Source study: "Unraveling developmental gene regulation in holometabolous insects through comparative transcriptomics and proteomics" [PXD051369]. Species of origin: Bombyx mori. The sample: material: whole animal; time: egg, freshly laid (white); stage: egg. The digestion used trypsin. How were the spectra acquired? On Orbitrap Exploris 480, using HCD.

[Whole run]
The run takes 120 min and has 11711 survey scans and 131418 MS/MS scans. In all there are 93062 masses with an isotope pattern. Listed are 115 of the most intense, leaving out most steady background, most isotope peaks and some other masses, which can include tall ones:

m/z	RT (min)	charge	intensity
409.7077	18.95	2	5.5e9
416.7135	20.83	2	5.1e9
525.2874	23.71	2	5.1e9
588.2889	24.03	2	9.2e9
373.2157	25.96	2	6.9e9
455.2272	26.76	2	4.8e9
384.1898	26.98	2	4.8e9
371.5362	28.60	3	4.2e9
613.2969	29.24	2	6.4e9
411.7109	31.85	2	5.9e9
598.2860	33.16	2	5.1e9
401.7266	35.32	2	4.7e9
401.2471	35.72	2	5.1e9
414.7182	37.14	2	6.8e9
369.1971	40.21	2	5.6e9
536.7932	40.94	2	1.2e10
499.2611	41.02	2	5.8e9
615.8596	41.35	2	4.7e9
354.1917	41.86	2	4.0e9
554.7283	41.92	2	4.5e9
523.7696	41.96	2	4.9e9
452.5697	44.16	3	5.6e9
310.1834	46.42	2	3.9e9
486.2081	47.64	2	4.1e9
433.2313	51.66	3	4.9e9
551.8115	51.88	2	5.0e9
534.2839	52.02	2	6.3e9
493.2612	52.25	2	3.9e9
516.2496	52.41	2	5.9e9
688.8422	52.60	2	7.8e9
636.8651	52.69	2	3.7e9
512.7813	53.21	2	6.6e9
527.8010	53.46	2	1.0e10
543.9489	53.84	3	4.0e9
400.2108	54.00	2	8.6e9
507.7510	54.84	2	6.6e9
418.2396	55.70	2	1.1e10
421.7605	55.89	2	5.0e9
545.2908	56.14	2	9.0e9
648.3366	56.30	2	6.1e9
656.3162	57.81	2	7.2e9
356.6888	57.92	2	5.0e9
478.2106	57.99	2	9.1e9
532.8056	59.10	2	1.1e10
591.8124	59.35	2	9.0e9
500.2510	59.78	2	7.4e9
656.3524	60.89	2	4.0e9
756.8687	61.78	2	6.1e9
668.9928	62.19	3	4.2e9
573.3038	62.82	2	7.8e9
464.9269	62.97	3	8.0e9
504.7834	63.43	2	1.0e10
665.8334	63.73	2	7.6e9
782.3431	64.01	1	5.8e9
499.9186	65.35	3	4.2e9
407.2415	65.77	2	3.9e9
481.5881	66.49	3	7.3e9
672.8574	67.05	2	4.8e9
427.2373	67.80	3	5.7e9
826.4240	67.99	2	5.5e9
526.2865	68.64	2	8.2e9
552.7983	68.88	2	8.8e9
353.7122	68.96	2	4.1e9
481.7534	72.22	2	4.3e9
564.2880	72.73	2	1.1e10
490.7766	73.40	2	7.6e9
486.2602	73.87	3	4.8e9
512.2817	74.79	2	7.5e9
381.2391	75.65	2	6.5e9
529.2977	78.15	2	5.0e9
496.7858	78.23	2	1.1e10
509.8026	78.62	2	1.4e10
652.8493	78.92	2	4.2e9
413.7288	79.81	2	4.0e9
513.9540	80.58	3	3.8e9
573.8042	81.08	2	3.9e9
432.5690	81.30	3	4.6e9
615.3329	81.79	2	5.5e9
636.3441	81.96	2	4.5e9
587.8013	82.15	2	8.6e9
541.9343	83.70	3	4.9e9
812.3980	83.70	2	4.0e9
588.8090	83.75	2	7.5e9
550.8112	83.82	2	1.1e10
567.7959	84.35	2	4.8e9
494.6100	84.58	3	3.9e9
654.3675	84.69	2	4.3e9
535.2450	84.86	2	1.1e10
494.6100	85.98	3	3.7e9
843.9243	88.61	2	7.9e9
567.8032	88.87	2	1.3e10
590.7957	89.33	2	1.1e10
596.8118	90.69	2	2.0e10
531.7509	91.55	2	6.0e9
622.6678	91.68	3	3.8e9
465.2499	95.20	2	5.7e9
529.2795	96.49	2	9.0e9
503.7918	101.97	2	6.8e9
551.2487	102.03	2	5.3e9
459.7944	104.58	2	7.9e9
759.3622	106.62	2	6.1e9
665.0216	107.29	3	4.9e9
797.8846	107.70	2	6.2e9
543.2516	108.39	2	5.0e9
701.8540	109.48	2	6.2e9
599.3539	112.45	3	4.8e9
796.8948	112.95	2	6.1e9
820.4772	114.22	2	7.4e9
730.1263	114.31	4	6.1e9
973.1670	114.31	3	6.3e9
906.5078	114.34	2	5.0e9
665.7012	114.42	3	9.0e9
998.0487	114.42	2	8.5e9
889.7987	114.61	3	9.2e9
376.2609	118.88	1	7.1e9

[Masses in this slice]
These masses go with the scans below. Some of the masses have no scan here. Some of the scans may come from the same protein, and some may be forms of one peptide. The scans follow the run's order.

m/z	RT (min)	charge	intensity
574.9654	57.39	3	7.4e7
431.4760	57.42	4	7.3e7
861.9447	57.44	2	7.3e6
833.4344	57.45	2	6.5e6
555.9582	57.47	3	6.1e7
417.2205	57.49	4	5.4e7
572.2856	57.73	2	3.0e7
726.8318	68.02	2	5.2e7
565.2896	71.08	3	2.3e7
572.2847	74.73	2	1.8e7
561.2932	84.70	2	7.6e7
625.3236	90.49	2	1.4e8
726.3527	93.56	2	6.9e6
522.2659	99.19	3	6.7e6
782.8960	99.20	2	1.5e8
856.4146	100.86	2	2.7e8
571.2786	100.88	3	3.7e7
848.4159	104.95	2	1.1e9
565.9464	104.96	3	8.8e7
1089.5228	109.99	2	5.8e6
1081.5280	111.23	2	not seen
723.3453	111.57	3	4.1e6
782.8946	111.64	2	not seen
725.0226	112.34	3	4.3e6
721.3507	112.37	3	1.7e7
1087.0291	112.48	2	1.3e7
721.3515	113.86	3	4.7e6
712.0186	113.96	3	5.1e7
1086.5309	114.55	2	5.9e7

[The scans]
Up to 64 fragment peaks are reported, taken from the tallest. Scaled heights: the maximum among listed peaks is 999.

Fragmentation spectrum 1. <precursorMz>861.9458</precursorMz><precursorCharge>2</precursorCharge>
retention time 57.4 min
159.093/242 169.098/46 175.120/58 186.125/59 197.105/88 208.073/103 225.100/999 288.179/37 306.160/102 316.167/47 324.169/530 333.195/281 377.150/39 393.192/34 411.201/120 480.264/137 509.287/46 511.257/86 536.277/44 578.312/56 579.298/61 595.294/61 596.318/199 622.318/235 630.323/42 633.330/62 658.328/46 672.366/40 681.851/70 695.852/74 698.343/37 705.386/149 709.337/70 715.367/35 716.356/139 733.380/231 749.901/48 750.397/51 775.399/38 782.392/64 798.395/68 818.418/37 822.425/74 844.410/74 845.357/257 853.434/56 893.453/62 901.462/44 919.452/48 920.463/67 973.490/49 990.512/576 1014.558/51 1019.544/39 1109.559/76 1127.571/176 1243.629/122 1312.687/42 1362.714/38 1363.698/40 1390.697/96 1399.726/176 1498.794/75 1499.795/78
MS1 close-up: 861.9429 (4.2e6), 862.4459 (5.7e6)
Match: SHVSK[+57.0215]HPALNDFWK
Confidence in the match: good, 90%
Identified fragments: 159.09 W immonium | 169.10 PA internal | 197.11 a2 | 225.10 b2 | 306.16 b3-H2O | 316.17 y2-NH3 | 324.17 b3 | 333.20 y2 | 377.15 NDF internal | 393.19 b4-H2O | 411.20 b4 | 480.26 y3 | 509.29 HVSK[+57.0215] internal | 511.26 PALND internal | 578.31 b5-H2O | 579.30 b5-NH3 | 595.29 y4 | 596.32 b5 | 622.32 b11 2+ | 658.33 PALNDF internal | 695.85 b12 2+ | 705.39 a6 | 709.34 y5 | 715.37 b6-H2O | 716.36 b6-NH3 | 733.38 b6 | 749.90 y12 2+ | 750.40 y12 2+ isotope | 822.43 y6 | 853.43 precursor-NH3 2+ | 893.45 y7 | 901.46 b8 | 973.49 y8-NH3 | 990.51 y8 | 1014.56 b9 | 1109.56 y9-H2O | 1127.57 y9 | 1243.63 b11 | 1312.69 y10 | 1390.70 b12 | 1399.73 y11 | 1498.79 y12 | 1499.80 y12 isotope

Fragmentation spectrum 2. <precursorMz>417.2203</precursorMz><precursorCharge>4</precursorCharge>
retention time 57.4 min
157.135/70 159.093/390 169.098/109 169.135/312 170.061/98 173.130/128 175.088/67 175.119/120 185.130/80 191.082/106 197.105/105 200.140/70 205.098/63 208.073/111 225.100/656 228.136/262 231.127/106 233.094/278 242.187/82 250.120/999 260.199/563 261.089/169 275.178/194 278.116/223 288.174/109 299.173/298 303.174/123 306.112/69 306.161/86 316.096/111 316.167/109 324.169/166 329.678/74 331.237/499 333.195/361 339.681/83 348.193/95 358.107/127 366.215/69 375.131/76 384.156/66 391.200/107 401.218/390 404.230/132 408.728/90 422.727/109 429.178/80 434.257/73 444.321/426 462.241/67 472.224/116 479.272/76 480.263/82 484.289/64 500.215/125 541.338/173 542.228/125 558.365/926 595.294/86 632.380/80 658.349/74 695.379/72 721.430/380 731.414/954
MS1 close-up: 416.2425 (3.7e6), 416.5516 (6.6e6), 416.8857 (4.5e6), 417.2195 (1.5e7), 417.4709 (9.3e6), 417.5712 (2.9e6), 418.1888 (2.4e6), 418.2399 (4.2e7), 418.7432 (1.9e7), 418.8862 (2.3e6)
Against scan 1, the neutral mass is about 57.02 Da lighter. Shared peaks include scan 1's b2, b3, y2, y3 and y4.
Match: SHVSKHPALNDFWK
Confidence in the match: firm, 99%
Identified fragments: 159.09 W immonium | 197.11 a2 | 225.10 b2 | 306.16 b3-H2O | 316.17 y2-NH3 | 324.17 b3 | 329.68 b6-H2O 2+ | 333.20 y2 | 422.73 b8 2+ | 479.27 b9 2+ | 480.26 y3 | 595.29 y4 | 658.35 b6-H2O

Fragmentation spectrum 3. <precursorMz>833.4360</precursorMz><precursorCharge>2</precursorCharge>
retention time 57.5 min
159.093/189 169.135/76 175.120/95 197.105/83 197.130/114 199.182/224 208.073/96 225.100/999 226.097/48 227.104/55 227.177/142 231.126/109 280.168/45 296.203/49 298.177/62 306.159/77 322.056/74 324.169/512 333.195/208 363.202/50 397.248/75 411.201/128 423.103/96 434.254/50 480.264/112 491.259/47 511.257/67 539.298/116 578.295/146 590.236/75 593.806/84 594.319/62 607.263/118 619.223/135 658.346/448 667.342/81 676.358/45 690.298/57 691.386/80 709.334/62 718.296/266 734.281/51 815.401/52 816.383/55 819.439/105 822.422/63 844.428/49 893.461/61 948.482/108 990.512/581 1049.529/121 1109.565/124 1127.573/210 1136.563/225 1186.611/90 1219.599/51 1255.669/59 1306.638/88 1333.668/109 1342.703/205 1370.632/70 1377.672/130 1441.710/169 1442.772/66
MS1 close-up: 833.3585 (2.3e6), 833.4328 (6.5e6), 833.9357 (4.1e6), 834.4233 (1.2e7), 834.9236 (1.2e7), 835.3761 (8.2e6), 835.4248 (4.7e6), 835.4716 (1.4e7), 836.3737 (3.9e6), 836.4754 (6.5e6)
Same neutral mass as scan 2, in a different charge state and at about the same time. Shared peaks include scan 2's b2, b3, y2 and y3.
Match: SHVSKHPALNDFWK
Confidence in the match: firm, 99%
Identified fragments: 159.09 W immonium | 197.11 a2 | 225.10 b2 | 306.16 b3-H2O | 324.17 b3 | 333.20 y2 | 411.20 b4 | 434.25 KHPA internal | 480.26 y3 | 511.26 PALND internal | 539.30 b5 | 593.81 b11 2+ | 658.35 b6-H2O | 667.34 b12 2+ | 676.36 b6 | 709.33 y5 | 822.42 y6 | 893.46 y7 | 990.51 y8 | 1109.57 y9-H2O | 1127.57 y9 | 1186.61 b11 | 1255.67 y10 | 1333.67 b12 | 1342.70 y11
Probably mixed in: LIASM[+15.9949]STEQLSQTSR/2 at m/z 834.42, with 175.12 y1 | 227.18 b2 | 363.20 y3 | 491.26 y4 | 578.30 y5 | 819.44 y7 | 948.48 y8 | 1049.53 y9 | 1136.56 y10 | 1370.63 y12

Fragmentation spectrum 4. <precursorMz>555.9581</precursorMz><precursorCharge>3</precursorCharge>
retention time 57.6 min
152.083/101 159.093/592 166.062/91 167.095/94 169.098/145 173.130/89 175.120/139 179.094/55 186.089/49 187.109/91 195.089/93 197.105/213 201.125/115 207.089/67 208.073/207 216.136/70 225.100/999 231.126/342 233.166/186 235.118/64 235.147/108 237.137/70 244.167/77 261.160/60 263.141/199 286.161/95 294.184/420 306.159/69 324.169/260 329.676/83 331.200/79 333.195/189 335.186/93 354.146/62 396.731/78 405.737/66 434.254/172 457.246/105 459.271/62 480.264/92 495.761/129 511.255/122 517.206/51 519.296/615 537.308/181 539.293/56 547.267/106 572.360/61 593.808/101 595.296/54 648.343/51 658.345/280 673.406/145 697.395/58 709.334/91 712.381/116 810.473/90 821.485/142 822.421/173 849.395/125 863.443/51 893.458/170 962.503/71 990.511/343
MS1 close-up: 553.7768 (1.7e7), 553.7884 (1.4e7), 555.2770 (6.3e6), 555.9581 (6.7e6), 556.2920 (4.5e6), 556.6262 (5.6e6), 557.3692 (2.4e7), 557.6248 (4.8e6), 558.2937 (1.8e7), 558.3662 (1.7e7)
The same neutral mass as scan 2, in a different charge state and at about the same time. Recurring here: that scan's b2, b3, y2, y3 and y4.
Match: SHVSKHPALNDFWK
Confidence in the match: firm, 99%
Identified fragments: 159.09 W immonium | 169.10 PA internal | 187.11 VS internal | 197.11 a2 | 207.09 b2-H2O | 216.14 SK internal | 225.10 b2 | 237.14 HV internal | 306.16 b3-H2O | 324.17 b3 | 329.68 b6-H2O 2+ | 333.20 y2 | 434.25 KHPA internal | 480.26 y3 | 495.76 y8 2+ | 511.26 PALND internal | 539.29 b5 | 593.81 b11 2+ | 595.30 y4 | 658.35 b6-H2O | 709.33 y5 | 712.38 y12-H2O 2+ | 822.42 y6 | 893.46 y7 | 990.51 y8

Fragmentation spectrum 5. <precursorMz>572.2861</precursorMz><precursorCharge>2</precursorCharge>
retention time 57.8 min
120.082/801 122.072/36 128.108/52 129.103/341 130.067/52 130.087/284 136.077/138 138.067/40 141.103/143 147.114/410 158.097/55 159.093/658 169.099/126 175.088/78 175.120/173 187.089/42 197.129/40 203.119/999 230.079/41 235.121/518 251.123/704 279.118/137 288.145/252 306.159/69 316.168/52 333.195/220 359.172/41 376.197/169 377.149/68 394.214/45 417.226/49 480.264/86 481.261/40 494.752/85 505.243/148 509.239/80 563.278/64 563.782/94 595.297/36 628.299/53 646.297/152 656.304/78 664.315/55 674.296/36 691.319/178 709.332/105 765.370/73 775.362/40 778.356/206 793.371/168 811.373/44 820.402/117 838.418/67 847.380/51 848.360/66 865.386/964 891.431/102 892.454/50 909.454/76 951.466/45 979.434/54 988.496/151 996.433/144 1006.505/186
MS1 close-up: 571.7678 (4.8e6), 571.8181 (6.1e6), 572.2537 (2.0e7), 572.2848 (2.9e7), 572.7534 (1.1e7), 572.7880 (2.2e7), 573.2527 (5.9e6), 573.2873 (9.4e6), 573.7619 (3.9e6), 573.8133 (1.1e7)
Match: no peptide assigned

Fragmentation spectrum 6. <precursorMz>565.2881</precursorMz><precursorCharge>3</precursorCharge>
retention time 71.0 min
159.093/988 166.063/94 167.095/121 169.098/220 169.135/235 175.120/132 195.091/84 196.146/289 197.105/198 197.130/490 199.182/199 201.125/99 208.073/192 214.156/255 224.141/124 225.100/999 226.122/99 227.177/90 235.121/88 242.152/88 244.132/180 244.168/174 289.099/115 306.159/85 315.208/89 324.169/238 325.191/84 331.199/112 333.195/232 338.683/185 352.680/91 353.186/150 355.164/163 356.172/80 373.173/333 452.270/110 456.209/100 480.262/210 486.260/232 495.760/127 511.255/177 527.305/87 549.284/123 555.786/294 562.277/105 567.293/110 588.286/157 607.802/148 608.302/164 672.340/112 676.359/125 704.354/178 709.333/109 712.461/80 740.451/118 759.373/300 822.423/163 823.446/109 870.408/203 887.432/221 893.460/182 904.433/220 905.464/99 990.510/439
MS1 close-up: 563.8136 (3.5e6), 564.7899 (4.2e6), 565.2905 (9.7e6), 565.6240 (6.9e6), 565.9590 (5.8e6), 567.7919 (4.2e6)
Against scan 3, the neutral mass is about 27.99 Da heavier. Recurring here: that scan's b2, b3, y2, y3, y5, y6, y7 and y8. Shifted by that mass, divided by the ion's charge: scan 3's b5 to 567.29, b6 to 704.35, b11 2+ to 607.80.
Match: SHVSK[+27.9949]HPALNDFWK
Confidence in the match: good, 85%
Not ruled out: SHVS[+27.9949]KHPALNDFWK - speculative, 5%
Identified fragments, assuming the first: 159.09 W immonium | 169.10 PA internal | 197.11 a2 | 225.10 b2 | 226.12 SK[+27.9949]-H2O internal | 235.12 HP internal | 244.13 SK[+27.9949] internal | 306.16 b3-H2O | 324.17 b3 | 333.20 y2 | 352.68 b6 2+ | 480.26 y3 | 495.76 y8 2+ | 511.26 PALND internal | 549.28 b5-H2O | 567.29 b5 | 607.80 b11 2+ | 608.30 b11 2+ isotope | 672.34 b12-H2O 2+ | 676.36 a6 | 704.35 b6 | 709.33 y5 | 822.42 y6 | 893.46 y7 | 990.51 y8

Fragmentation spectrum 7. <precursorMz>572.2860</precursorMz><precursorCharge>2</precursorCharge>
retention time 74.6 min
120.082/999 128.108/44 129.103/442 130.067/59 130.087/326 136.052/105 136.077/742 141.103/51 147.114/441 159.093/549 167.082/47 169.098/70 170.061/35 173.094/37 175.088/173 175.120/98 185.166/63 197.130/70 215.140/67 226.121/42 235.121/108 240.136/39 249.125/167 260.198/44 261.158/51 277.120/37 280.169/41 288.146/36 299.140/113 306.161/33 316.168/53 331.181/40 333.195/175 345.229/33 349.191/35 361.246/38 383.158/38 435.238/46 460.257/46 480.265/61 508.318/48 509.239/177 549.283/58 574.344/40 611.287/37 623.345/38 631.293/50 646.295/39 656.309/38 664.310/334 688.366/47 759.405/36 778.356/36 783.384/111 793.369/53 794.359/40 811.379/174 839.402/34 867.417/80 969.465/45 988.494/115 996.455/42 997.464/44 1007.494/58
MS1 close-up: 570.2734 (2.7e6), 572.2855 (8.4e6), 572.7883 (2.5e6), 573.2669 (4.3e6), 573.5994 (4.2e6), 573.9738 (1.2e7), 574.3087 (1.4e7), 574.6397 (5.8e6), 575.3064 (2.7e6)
Match: unknown

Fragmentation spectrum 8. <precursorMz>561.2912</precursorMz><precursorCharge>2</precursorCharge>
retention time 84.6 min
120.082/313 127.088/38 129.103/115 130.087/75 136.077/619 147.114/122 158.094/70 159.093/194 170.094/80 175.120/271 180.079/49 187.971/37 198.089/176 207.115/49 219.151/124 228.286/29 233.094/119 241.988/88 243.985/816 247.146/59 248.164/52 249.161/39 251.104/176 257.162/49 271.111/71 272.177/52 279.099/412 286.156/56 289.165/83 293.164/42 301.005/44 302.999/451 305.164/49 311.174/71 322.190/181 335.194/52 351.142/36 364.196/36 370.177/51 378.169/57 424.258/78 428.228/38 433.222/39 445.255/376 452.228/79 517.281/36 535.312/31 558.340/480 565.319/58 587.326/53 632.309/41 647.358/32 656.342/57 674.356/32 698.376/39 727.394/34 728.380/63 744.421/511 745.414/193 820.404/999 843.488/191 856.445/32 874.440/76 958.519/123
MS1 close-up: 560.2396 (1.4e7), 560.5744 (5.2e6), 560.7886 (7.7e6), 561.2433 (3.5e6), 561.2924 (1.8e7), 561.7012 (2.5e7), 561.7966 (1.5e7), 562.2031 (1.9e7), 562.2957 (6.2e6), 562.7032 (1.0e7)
Match: YDVWLGNVR
Confidence in the match: firm, 99%
Identified fragments: 136.08 Y immonium | 158.09 y1-NH3 | 159.09 W immonium | 175.12 y1 | 251.10 a2 | 257.16 y2-NH3 | 279.10 b2 | 364.20 y6-NH3 2+ | 378.17 b3 | 428.23 y4-NH3 | 445.26 y4 | 558.34 y5 | 727.39 y6-NH3 | 744.42 y6 | 843.49 y7 | 958.52 y8

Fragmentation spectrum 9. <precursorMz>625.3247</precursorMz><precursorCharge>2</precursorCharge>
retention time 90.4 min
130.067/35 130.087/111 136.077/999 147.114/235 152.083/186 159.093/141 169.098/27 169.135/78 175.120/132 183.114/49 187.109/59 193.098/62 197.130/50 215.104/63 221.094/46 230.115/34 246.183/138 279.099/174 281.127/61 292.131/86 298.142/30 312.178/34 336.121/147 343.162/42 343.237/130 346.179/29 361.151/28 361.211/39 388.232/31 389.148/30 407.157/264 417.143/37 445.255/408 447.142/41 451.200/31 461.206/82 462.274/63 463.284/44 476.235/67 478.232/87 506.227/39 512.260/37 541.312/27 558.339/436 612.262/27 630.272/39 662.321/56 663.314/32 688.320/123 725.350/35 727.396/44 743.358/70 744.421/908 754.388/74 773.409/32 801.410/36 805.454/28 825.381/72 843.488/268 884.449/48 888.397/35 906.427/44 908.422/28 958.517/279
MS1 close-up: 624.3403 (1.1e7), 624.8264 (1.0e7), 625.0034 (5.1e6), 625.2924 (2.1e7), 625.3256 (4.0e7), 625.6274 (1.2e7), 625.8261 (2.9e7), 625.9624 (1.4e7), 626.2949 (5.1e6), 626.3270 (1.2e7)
Relative to scan 8, this peptide measures about 128.07 Da heavier. Shared peaks include scan 8's y1, y4, y5, y6, y7 and y8. Moved by the same mass: scan 8's b2 to 407.16 (b4 here), b3 to 506.23 (b5 here).
Match: AGYDVWLGNVR
Confidence in the match: firm, 99%
Identified fragments: 136.08 Y immonium | 159.09 W immonium | 175.12 y1 | 187.11 DV-CO internal | 193.10 GY-CO internal | 215.10 DV internal | 221.09 GY internal | 279.10 YD internal | 292.13 b3 | 336.12 GYD internal | 388.23 y3 | 389.15 b4-H2O | 407.16 b4 | 445.26 y4 | 478.23 a5 | 506.23 b5 | 541.31 y5-NH3 | 558.34 y5 | 727.40 y6-NH3 | 744.42 y6 | 843.49 y7 | 958.52 y8

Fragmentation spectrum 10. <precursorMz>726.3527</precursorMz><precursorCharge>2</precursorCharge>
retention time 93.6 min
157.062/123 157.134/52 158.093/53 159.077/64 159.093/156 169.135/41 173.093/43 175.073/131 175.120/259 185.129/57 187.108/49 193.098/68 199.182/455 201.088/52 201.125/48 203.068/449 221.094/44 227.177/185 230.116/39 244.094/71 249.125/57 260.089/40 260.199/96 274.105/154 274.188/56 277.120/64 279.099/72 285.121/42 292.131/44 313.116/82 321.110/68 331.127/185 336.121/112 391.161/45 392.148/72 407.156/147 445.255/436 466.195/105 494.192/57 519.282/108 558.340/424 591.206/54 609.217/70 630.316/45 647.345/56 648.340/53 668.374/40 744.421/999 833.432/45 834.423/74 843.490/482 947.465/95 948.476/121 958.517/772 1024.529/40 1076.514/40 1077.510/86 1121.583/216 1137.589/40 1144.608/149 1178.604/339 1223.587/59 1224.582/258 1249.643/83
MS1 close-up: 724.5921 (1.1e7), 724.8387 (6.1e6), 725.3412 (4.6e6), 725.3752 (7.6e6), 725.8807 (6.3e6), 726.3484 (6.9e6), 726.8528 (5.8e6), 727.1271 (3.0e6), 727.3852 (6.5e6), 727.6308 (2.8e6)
Relative to scan 9, the neutral mass is about 202.06 Da heavier. Recurring here: that scan's y1, y4, y5, y6, y7 and y8. Shifted by that mass: scan 9's b3 to 494.19 (b5 here), b4 to 609.22 (b6 here).
Match: SDAGYDVWLGNVR
Confidence in the match: firm, 99%
Identified fragments: 158.09 y1-NH3 | 159.09 W immonium | 175.07 a2 | 175.12 y1 | 193.10 GY-CO internal | 203.07 b2 | 221.09 GY internal | 244.09 DAG internal | 274.11 b3 | 274.19 y2 | 279.10 YD internal | 292.13 AGY internal | 313.12 b4-H2O | 331.13 b4 | 336.12 GYD internal | 407.16 DAGY internal | 445.26 y4 | 466.20 a5 | 494.19 b5 | 558.34 y5 | 591.21 b6-H2O | 609.22 b6 | 744.42 y6 | 843.49 y7 | 958.52 y8 | 1121.58 y9 | 1178.60 y10 | 1249.64 y11

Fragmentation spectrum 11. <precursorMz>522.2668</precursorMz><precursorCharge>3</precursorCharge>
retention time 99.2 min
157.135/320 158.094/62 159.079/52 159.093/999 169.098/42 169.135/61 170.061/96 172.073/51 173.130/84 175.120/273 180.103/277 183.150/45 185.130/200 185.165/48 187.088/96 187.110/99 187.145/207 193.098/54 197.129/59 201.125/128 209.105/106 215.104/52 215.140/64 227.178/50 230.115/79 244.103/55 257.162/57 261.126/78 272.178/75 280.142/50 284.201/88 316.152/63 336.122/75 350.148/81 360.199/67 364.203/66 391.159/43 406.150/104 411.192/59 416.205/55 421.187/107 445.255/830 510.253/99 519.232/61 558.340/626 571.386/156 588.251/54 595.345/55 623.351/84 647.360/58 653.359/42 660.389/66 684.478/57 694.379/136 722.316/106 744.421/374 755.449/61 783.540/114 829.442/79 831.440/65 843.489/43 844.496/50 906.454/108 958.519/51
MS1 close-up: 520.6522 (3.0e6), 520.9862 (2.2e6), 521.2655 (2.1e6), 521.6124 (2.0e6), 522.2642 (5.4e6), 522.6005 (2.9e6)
Relative to scan 10, this peptide measures about 113.09 Da heavier. Shared peaks include scan 10's y1, y4, y5, y6, y7 and y8. Shifted by that mass: that scan's b2 to 316.15 (b3 here).
Match: LSDAGYDVWLGNVR
Confidence in the match: firm, 99%
Identified fragments: 158.09 y1-NH3 | 159.09 W immonium | 172.07 GN internal | 173.13 a2 | 175.12 y1 | 187.11 DV-CO internal | 201.13 b2 | 215.10 DV internal | 257.16 y2-NH3 | 316.15 b3 | 336.12 GYD internal | 364.20 y6-NH3 2+ | 445.26 y4 | 558.34 y5 | 744.42 y6 | 843.49 y7 | 958.52 y8

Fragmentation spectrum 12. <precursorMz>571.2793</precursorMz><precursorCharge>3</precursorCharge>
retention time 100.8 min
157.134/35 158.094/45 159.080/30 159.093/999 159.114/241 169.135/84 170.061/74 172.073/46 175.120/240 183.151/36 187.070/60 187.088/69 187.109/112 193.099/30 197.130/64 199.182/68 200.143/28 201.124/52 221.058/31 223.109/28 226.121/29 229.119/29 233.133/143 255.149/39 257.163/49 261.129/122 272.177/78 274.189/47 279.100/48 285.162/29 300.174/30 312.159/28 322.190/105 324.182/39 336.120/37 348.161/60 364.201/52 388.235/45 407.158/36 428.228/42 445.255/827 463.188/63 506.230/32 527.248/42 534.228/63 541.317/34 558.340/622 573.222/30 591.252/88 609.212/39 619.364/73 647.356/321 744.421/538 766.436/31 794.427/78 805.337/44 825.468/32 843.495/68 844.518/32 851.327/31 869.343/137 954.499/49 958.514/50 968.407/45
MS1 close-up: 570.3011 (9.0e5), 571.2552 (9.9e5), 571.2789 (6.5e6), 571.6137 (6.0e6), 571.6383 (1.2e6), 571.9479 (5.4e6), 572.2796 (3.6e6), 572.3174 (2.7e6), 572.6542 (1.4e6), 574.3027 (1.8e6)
Compared with scan 11, the neutral mass is about 147.04 Da heavier. Recurring here: that scan's y1, y4, y5, y6, y7 and y8. Shifted by that mass: scan 11's b2 to 348.16 (b3 here), b3 to 463.19 (b4 here).
Match: M[+15.9949]LSDAGYDVWLGNVR
Confidence in the match: firm, 99%
Identified fragments: 158.09 y1-NH3 | 159.09 W immonium | 172.07 GN internal | 175.12 y1 | 197.13 b2-CH4SO | 201.12 LS internal | 233.13 a2 | 257.16 y2-NH3 | 261.13 b2 | 272.18 WL-CO internal | 274.19 y2 | 279.10 YD internal | 300.17 WL internal | 336.12 GYD internal | 348.16 b3 | 364.20 y6-NH3 2+ | 388.24 y3 | 407.16 DAGY internal | 428.23 y4-NH3 | 445.26 y4 | 463.19 b4 | 506.23 a5 | 527.25 b6-CH4SO | 534.23 b5 | 541.32 y5-NH3 | 558.34 y5 | 591.25 b6 | 744.42 y6 | 805.34 b8-CH4SO | 843.50 y7 | 851.33 b8-H2O | 869.34 b8 | 958.51 y8 | 968.41 b9

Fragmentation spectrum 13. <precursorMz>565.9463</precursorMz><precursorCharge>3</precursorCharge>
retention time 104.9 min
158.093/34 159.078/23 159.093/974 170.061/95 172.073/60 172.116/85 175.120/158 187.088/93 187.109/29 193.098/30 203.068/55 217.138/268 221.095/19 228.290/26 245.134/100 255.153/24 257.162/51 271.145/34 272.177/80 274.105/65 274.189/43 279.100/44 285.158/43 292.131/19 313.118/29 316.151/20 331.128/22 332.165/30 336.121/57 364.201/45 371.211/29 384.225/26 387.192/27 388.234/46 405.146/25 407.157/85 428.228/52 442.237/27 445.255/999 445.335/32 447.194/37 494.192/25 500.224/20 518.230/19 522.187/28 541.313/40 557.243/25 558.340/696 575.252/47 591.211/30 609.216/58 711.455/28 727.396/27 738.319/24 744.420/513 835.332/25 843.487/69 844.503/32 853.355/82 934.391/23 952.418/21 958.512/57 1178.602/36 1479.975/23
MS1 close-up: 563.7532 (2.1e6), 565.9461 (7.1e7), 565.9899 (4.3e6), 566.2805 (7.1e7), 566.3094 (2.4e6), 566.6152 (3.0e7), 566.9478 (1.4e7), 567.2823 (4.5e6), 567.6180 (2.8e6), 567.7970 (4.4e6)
Compared with scan 12, the neutral mass is about 16.00 Da lighter. Shared peaks include scan 12's y1, y2, y3, y4, y5, y6, y7 and y8. Moved by the same mass: scan 12's b2 to 245.13, b3 to 332.17, b4 to 447.19, b5 to 518.23, b6 to 575.25.
Match: MLSDAGYDVWLGNVR
Confidence in the match: firm, 99%
Identified fragments: 158.09 y1-NH3 | 159.09 W immonium | 172.07 GN internal | 175.12 y1 | 193.10 GY-CO internal | 203.07 SD internal | 217.14 a2 | 221.10 GY internal | 245.13 b2 | 257.16 y2-NH3 | 274.11 SDA internal | 274.19 y2 | 279.10 YD internal | 285.16 LGN internal | 292.13 AGY internal | 316.15 LSD internal | 331.13 SDAG internal | 332.17 b3 | 336.12 GYD internal | 364.20 y6-NH3 2+ | 371.21 y3-NH3 | 384.23 LGNV internal | 387.19 LSDA internal | 388.23 y3 | 407.16 DAGY internal | 428.23 y4-NH3 | 445.26 y4 | 447.19 b4 | 500.22 b5-H2O | 518.23 b5 | 541.31 y5-NH3 | 557.24 b6-H2O | 558.34 y5 | 575.25 b6 | 727.40 y6-NH3 | 738.32 b7 | 744.42 y6 | 835.33 b8-H2O | 843.49 y7 | 952.42 b9 | 958.51 y8 | 1178.60 y10

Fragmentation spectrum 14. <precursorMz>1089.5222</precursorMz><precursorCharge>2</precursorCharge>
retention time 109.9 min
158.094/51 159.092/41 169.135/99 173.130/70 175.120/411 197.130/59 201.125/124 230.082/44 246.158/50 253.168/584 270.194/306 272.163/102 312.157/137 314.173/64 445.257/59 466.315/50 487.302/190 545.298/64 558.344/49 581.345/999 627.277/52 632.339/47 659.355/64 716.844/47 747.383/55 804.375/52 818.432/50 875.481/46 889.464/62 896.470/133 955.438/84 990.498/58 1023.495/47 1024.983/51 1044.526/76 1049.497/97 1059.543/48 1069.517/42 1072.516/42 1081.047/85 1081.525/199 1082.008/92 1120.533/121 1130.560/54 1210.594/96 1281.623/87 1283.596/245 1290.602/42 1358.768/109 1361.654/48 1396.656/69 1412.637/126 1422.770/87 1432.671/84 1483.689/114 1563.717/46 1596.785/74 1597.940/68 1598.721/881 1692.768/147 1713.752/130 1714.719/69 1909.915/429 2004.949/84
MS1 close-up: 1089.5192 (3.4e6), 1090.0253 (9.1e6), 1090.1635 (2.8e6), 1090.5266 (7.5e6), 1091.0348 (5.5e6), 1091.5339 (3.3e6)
Relative to scan 12, the neutral mass is about 466.21 Da heavier. The peaks in common include scan 12's y1, y4 and y5.
Match: SLAYM[+15.9949]LSDAGYDVW[+31.9898]LGNVR
Confidence in the match: good, 85%
Identified fragments: 158.09 y1-NH3 | 159.09 W immonium | 173.13 a2 | 175.12 y1 | 201.13 b2 | 272.16 b3 | 445.26 y4 | 558.34 y5 | 875.48 y7 | 990.50 y8 | 1210.59 y10 | 1281.62 y11 | 1396.66 y12 | 1483.69 y13 | 1596.79 y14

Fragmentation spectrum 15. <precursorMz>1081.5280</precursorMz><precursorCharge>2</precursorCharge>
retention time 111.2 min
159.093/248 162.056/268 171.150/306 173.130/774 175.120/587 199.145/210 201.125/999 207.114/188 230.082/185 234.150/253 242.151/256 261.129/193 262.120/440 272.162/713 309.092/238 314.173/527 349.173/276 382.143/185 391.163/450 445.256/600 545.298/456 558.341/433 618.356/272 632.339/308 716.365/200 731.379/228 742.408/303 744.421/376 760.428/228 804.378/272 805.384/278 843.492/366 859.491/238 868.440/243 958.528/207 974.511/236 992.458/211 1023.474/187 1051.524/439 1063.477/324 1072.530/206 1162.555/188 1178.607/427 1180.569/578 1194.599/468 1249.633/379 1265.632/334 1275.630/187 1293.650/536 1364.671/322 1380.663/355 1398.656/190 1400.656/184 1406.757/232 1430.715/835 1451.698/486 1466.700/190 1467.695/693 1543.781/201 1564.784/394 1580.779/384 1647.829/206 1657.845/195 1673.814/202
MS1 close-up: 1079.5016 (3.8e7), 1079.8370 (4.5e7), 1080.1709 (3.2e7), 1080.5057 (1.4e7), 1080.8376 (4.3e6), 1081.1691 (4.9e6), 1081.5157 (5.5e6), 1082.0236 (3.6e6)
Match: no peptide assigned

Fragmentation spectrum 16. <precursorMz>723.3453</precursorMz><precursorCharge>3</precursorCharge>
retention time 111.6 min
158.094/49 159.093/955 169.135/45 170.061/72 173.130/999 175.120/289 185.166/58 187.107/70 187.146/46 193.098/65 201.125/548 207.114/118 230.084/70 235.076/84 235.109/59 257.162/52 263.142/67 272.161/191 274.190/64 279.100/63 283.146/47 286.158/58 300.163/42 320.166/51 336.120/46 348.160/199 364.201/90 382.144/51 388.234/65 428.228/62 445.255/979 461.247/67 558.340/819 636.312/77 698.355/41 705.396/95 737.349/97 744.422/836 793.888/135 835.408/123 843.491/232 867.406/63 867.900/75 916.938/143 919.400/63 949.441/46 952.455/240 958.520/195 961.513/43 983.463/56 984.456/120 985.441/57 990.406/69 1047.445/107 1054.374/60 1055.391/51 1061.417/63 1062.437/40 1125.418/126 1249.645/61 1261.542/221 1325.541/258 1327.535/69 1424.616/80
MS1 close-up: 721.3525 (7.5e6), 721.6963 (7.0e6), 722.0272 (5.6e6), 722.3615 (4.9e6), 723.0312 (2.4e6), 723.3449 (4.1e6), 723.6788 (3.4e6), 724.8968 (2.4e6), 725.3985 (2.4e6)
Against scan 14, the neutral mass is about 10.02 Da lighter. Recurring here: that scan's b2, b3, y1, y4 and y5.
Match: SLAYM[+15.9949]LSDAGYDVWLGNVR with a sodium ion in place of a proton (+21.982 Da) (unlocalised)
Confidence in the match: good, 90%
Identified fragments: 158.09 y1-NH3 | 159.09 W immonium | 173.13 a2 | 175.12 y1 | 201.13 b2 | 207.11 AY-CO internal | 235.11 AY internal | 257.16 y2-NH3 | 272.16 b3 | 274.19 y2 | 279.10 YD internal | 286.16 VW internal | 336.12 GYD internal | 348.16 M[+15.9949]LS internal | 364.20 y6-NH3 2+ | 382.14 AYM[+15.9949] internal | 388.23 y3 | 428.23 y4-NH3 | 445.26 y4 | 558.34 y5 | 737.35 y13 2+ | 744.42 y6 | 793.89 y14 2+ | 835.41 y15-CH4SO 2+ | 843.49 y7 | 867.41 y15 2+ | 867.90 y15 2+ isotope | 919.40 b8 | 952.46 y17-CH4SO 2+ | 958.52 y8 | 984.46 y17 2+ | 1047.45 b10 | 1249.65 y11 | 1261.54 b12-CH4SO | 1325.54 b12 | 1424.62 b13

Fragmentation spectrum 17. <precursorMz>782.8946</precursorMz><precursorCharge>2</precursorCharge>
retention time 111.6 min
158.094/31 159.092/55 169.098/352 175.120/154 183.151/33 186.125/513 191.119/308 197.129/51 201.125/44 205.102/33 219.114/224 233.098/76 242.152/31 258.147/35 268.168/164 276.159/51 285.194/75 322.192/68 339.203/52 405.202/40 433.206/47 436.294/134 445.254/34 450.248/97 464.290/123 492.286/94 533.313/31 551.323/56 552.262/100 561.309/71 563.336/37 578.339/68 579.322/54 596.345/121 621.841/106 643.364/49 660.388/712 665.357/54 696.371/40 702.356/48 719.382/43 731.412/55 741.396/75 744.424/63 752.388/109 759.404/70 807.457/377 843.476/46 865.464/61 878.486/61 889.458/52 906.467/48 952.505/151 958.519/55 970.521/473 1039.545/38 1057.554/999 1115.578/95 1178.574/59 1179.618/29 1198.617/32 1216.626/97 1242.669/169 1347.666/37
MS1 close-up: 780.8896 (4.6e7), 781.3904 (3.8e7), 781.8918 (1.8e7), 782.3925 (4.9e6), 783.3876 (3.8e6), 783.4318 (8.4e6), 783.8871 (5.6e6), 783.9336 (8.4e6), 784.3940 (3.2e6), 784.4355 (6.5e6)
Same neutral mass as scan 11, in a different charge state, but 12 min later. The peaks in common include scan 11's b2, y1, y4, y6, y7 and y8.
Match: LSDAGYDVWLGNVR
Confidence in the match: fair, 75%
Identified fragments: 158.09 y1-NH3 | 159.09 W immonium | 175.12 y1 | 201.13 b2 | 445.25 y4 | 744.42 y6 | 843.48 y7 | 958.52 y8 | 1347.67 y12-NH3

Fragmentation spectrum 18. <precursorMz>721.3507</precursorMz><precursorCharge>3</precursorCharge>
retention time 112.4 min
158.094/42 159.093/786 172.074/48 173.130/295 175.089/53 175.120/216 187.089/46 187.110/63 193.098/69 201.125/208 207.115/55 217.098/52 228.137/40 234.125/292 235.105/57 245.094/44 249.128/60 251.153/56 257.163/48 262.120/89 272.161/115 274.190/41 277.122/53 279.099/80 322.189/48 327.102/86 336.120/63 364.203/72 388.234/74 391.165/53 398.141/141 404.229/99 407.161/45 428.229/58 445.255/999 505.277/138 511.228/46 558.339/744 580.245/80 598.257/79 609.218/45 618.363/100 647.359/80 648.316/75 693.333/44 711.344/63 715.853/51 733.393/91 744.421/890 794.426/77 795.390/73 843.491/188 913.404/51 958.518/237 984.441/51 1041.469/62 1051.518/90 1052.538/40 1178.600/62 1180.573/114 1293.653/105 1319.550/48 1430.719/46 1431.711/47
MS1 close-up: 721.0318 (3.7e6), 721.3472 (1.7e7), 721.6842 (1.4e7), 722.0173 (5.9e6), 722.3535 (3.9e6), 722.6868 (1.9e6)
Relative to scan 14, this peptide measures about 16.00 Da lighter. The peaks in common include that scan's b2, b3, y1, y4 and y5.
Match: SLAYM[+31.9898]LSDAGYDVWLGNVR
Confidence in the match: good, 90%
Identified fragments: 158.09 y1-NH3 | 159.09 W immonium | 172.07 GN internal | 173.13 a2 | 175.12 y1 | 201.13 b2 | 249.13 M[+31.9898]L-CO internal | 257.16 y2-NH3 | 272.16 b3 | 274.19 y2 | 277.12 M[+31.9898]L internal | 279.10 YD internal | 327.10 YM[+31.9898] internal | 336.12 GYD internal | 364.20 y6-NH3 2+ | 388.23 y3 | 398.14 AYM[+31.9898] internal | 407.16 DAGY internal | 428.23 y4-NH3 | 445.26 y4 | 511.23 LAYM[+31.9898] internal | 558.34 y5 | 580.25 b5-H2O | 598.26 b5 | 693.33 b6-H2O | 711.34 b6 | 744.42 y6 | 843.49 y7 | 913.40 b8 | 958.52 y8 | 984.44 b9 | 1041.47 b10 | 1178.60 y10 | 1319.55 b12

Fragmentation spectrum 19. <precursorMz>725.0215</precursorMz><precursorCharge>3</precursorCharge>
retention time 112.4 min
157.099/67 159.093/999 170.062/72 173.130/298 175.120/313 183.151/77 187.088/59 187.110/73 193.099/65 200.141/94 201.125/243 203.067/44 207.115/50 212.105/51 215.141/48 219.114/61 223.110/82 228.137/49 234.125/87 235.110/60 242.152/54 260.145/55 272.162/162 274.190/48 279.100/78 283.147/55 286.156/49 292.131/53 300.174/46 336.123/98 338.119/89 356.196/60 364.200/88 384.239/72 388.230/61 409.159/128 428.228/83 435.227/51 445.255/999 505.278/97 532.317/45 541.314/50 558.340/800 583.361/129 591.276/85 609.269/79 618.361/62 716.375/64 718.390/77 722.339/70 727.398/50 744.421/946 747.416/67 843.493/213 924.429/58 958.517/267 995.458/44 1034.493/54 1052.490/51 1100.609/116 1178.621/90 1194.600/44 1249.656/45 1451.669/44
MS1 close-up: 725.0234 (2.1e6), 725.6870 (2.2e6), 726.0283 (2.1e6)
Match: unassigned

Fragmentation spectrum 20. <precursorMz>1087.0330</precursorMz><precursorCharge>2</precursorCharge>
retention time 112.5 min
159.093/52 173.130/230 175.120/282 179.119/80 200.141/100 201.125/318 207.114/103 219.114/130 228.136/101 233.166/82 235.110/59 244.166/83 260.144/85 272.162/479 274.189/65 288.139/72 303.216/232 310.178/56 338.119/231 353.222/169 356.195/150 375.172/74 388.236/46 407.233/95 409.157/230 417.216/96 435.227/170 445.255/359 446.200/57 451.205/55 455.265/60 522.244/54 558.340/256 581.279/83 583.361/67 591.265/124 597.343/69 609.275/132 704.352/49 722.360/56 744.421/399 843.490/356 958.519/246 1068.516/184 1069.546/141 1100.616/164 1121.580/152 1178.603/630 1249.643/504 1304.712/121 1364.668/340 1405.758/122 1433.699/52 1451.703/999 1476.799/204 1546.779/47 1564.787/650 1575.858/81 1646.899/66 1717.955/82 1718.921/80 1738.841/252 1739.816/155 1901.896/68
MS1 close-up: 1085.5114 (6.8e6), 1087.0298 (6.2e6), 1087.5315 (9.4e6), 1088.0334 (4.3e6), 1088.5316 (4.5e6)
Match: unidentified

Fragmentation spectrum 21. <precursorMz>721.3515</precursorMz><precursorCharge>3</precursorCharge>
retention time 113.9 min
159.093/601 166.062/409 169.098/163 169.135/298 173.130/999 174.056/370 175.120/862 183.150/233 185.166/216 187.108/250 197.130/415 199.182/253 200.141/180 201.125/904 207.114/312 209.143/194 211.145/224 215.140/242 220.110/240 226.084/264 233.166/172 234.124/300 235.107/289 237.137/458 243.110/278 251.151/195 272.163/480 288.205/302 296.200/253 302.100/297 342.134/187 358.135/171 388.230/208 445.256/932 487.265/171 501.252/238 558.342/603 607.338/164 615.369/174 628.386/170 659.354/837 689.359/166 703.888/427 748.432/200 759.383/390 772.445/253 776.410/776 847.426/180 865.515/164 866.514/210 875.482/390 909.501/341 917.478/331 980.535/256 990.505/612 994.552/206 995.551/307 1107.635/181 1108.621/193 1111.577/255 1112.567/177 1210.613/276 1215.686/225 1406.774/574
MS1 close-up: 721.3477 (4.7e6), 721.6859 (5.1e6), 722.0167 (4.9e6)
Same precursor as scan 18. A modification may sit on another residue here, which would move the fragments between the two sites. Shared peaks include that scan's b2, b3, y1, y3, y4 and y5.
Match: SLAYMLSDAGYDVW[+31.9898]LGNVR
Confidence in the match: good, 90%
Identified fragments: 159.09 W immonium | 173.13 a2 | 175.12 y1 | 201.13 b2 | 272.16 b3 | 388.23 y3 | 445.26 y4 | 558.34 y5 | 759.38 y6-NH3 | 776.41 y6 | 875.48 y7 | 990.51 y8

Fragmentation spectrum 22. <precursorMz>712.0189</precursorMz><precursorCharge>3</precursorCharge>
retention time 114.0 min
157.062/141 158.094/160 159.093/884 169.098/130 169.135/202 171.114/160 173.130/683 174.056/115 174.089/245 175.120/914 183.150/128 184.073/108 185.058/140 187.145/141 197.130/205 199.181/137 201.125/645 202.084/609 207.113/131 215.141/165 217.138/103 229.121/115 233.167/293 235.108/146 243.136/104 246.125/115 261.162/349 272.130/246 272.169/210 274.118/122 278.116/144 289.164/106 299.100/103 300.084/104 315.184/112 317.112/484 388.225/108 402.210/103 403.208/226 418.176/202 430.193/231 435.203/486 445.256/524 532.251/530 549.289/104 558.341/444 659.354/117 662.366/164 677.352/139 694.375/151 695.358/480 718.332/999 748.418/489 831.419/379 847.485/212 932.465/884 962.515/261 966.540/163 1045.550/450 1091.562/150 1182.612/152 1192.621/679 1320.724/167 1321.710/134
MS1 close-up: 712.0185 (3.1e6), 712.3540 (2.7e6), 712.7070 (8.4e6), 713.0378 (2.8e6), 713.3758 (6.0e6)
Against scan 18, the neutral mass is about 28.00 Da lighter. The peaks in common include that scan's b2, y1, y4 and y5.
Match: SLAYMLSDAGYDVW[+3.9949]LGNVR
Confidence in the match: good, 90%
Identified fragments: 158.09 y1-NH3 | 159.09 W immonium | 173.13 a2 | 175.12 y1 | 201.13 b2 | 445.26 y4 | 558.34 y5 | 748.42 y6 | 847.49 y7 | 962.52 y8 | 1182.61 y10

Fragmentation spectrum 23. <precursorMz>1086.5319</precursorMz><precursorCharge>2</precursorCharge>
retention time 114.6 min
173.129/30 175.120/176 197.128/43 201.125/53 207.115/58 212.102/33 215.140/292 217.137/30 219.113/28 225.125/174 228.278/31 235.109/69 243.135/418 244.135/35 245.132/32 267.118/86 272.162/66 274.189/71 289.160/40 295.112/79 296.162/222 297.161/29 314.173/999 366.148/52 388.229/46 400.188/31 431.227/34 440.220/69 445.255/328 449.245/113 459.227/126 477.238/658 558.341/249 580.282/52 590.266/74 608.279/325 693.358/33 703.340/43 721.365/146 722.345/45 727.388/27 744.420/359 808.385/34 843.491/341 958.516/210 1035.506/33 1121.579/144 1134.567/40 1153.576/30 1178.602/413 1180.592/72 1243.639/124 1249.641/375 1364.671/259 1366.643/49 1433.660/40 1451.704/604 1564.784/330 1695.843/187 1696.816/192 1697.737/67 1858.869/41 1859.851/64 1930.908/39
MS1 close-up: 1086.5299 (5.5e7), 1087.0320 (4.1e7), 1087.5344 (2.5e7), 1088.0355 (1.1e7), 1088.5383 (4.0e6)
Against scan 21, this peptide measures about 10.02 Da heavier. Shared peaks include that scan's y1, y3, y4 and y5.
Match: [+42.0106]-SLAYMLSDAGYDVWLGNVR
Confidence in the match: good, 85%
Identified fragments: 173.13 LS-CO internal | 175.12 y1 | 201.13 LS internal | 207.12 AY-CO internal | 215.14 a2 | 217.14 ML-CO internal | 225.13 b2-H2O | 235.11 AY internal | 243.14 b2 | 245.13 ML internal | 267.12 YM-CO internal | 274.19 y2 | 295.11 YM internal | 296.16 b3-H2O | 314.17 b3 | 366.15 AYM internal | 388.23 y3 | 445.26 y4 | 449.25 a4 | 459.23 b4-H2O | 477.24 b4 | 558.34 y5 | 580.28 a5 | 590.27 b5-H2O | 608.28 b5 | 721.37 b6 | 727.39 y6-NH3 | 744.42 y6 | 843.49 y7 | 958.52 y8 | 1121.58 y9 | 1178.60 y10 | 1249.64 y11 | 1364.67 y12 | 1451.70 y13 | 1564.78 y14 | 1695.84 y15

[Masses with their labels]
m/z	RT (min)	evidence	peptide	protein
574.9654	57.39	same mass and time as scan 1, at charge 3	SHVSK[+57.0215]HPALNDFWK	Egg-specific protein (Q17219)
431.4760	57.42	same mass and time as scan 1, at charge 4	SHVSK[+57.0215]HPALNDFWK	Egg-specific protein (Q17219)
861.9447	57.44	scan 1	SHVSK[+57.0215]HPALNDFWK	Egg-specific protein (Q17219)
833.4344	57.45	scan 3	SHVSKHPALNDFWK	Egg-specific protein (Q17219)
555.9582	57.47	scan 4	SHVSKHPALNDFWK	Egg-specific protein (Q17219)
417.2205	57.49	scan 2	SHVSKHPALNDFWK	Egg-specific protein (Q17219)
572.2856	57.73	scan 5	no label	-
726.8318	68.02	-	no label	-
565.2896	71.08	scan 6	SHVSK[+27.9949]HPALNDFWK (site uncertain)	Egg-specific protein (Q17219)
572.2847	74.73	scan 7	no label	-
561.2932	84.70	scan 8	YDVWLGNVR	Egg-specific protein (Q17219)
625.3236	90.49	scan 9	AGYDVWLGNVR	Egg-specific protein (Q17219)
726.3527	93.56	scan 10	SDAGYDVWLGNVR	Egg-specific protein (Q17219)
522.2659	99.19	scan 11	LSDAGYDVWLGNVR	Egg-specific protein (Q17219)
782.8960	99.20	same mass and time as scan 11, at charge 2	LSDAGYDVWLGNVR	Egg-specific protein (Q17219)
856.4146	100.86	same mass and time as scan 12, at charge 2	M[+15.9949]LSDAGYDVWLGNVR	Egg-specific protein (Q17219)
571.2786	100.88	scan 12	M[+15.9949]LSDAGYDVWLGNVR	Egg-specific protein (Q17219)
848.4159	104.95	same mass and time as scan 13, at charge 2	MLSDAGYDVWLGNVR	Egg-specific protein (Q17219)
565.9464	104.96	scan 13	MLSDAGYDVWLGNVR	Egg-specific protein (Q17219)
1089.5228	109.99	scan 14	SLAYM[+15.9949]LSDAGYDVW[+31.9898]LGNVR	Egg-specific protein (Q17219)
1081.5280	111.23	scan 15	no label	-
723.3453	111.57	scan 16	SLAYM[+15.9949]LSDAGYDVWLGNVR plus a sodium ion in place of a proton (+21.982 Da), site not determined	Egg-specific protein (Q17219)
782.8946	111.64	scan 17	LSDAGYDVWLGNVR (uncertain)	Egg-specific protein (Q17219), if the peptide is right
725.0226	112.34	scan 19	no label	-
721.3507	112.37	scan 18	SLAYM[+31.9898]LSDAGYDVWLGNVR	Egg-specific protein (Q17219)
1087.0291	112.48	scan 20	no label	-
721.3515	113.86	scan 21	SLAYMLSDAGYDVW[+31.9898]LGNVR	Egg-specific protein (Q17219)
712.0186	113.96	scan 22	SLAYMLSDAGYDVW[+3.9949]LGNVR	Egg-specific protein (Q17219)
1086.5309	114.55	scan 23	[+42.0106]-SLAYMLSDAGYDVWLGNVR	Egg-specific protein (Q17219)

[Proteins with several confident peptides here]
- Scans 1, 2, 3, 4, 6, 8, 9, 10, 11, 12, 13, 14, 16, 18, 21, 22 and 23: 7 peptides of Egg-specific protein (693022, Q17219). These scans cover residues 257-275 and 282-295 of its 559 residues. Scan 17 may belong here too.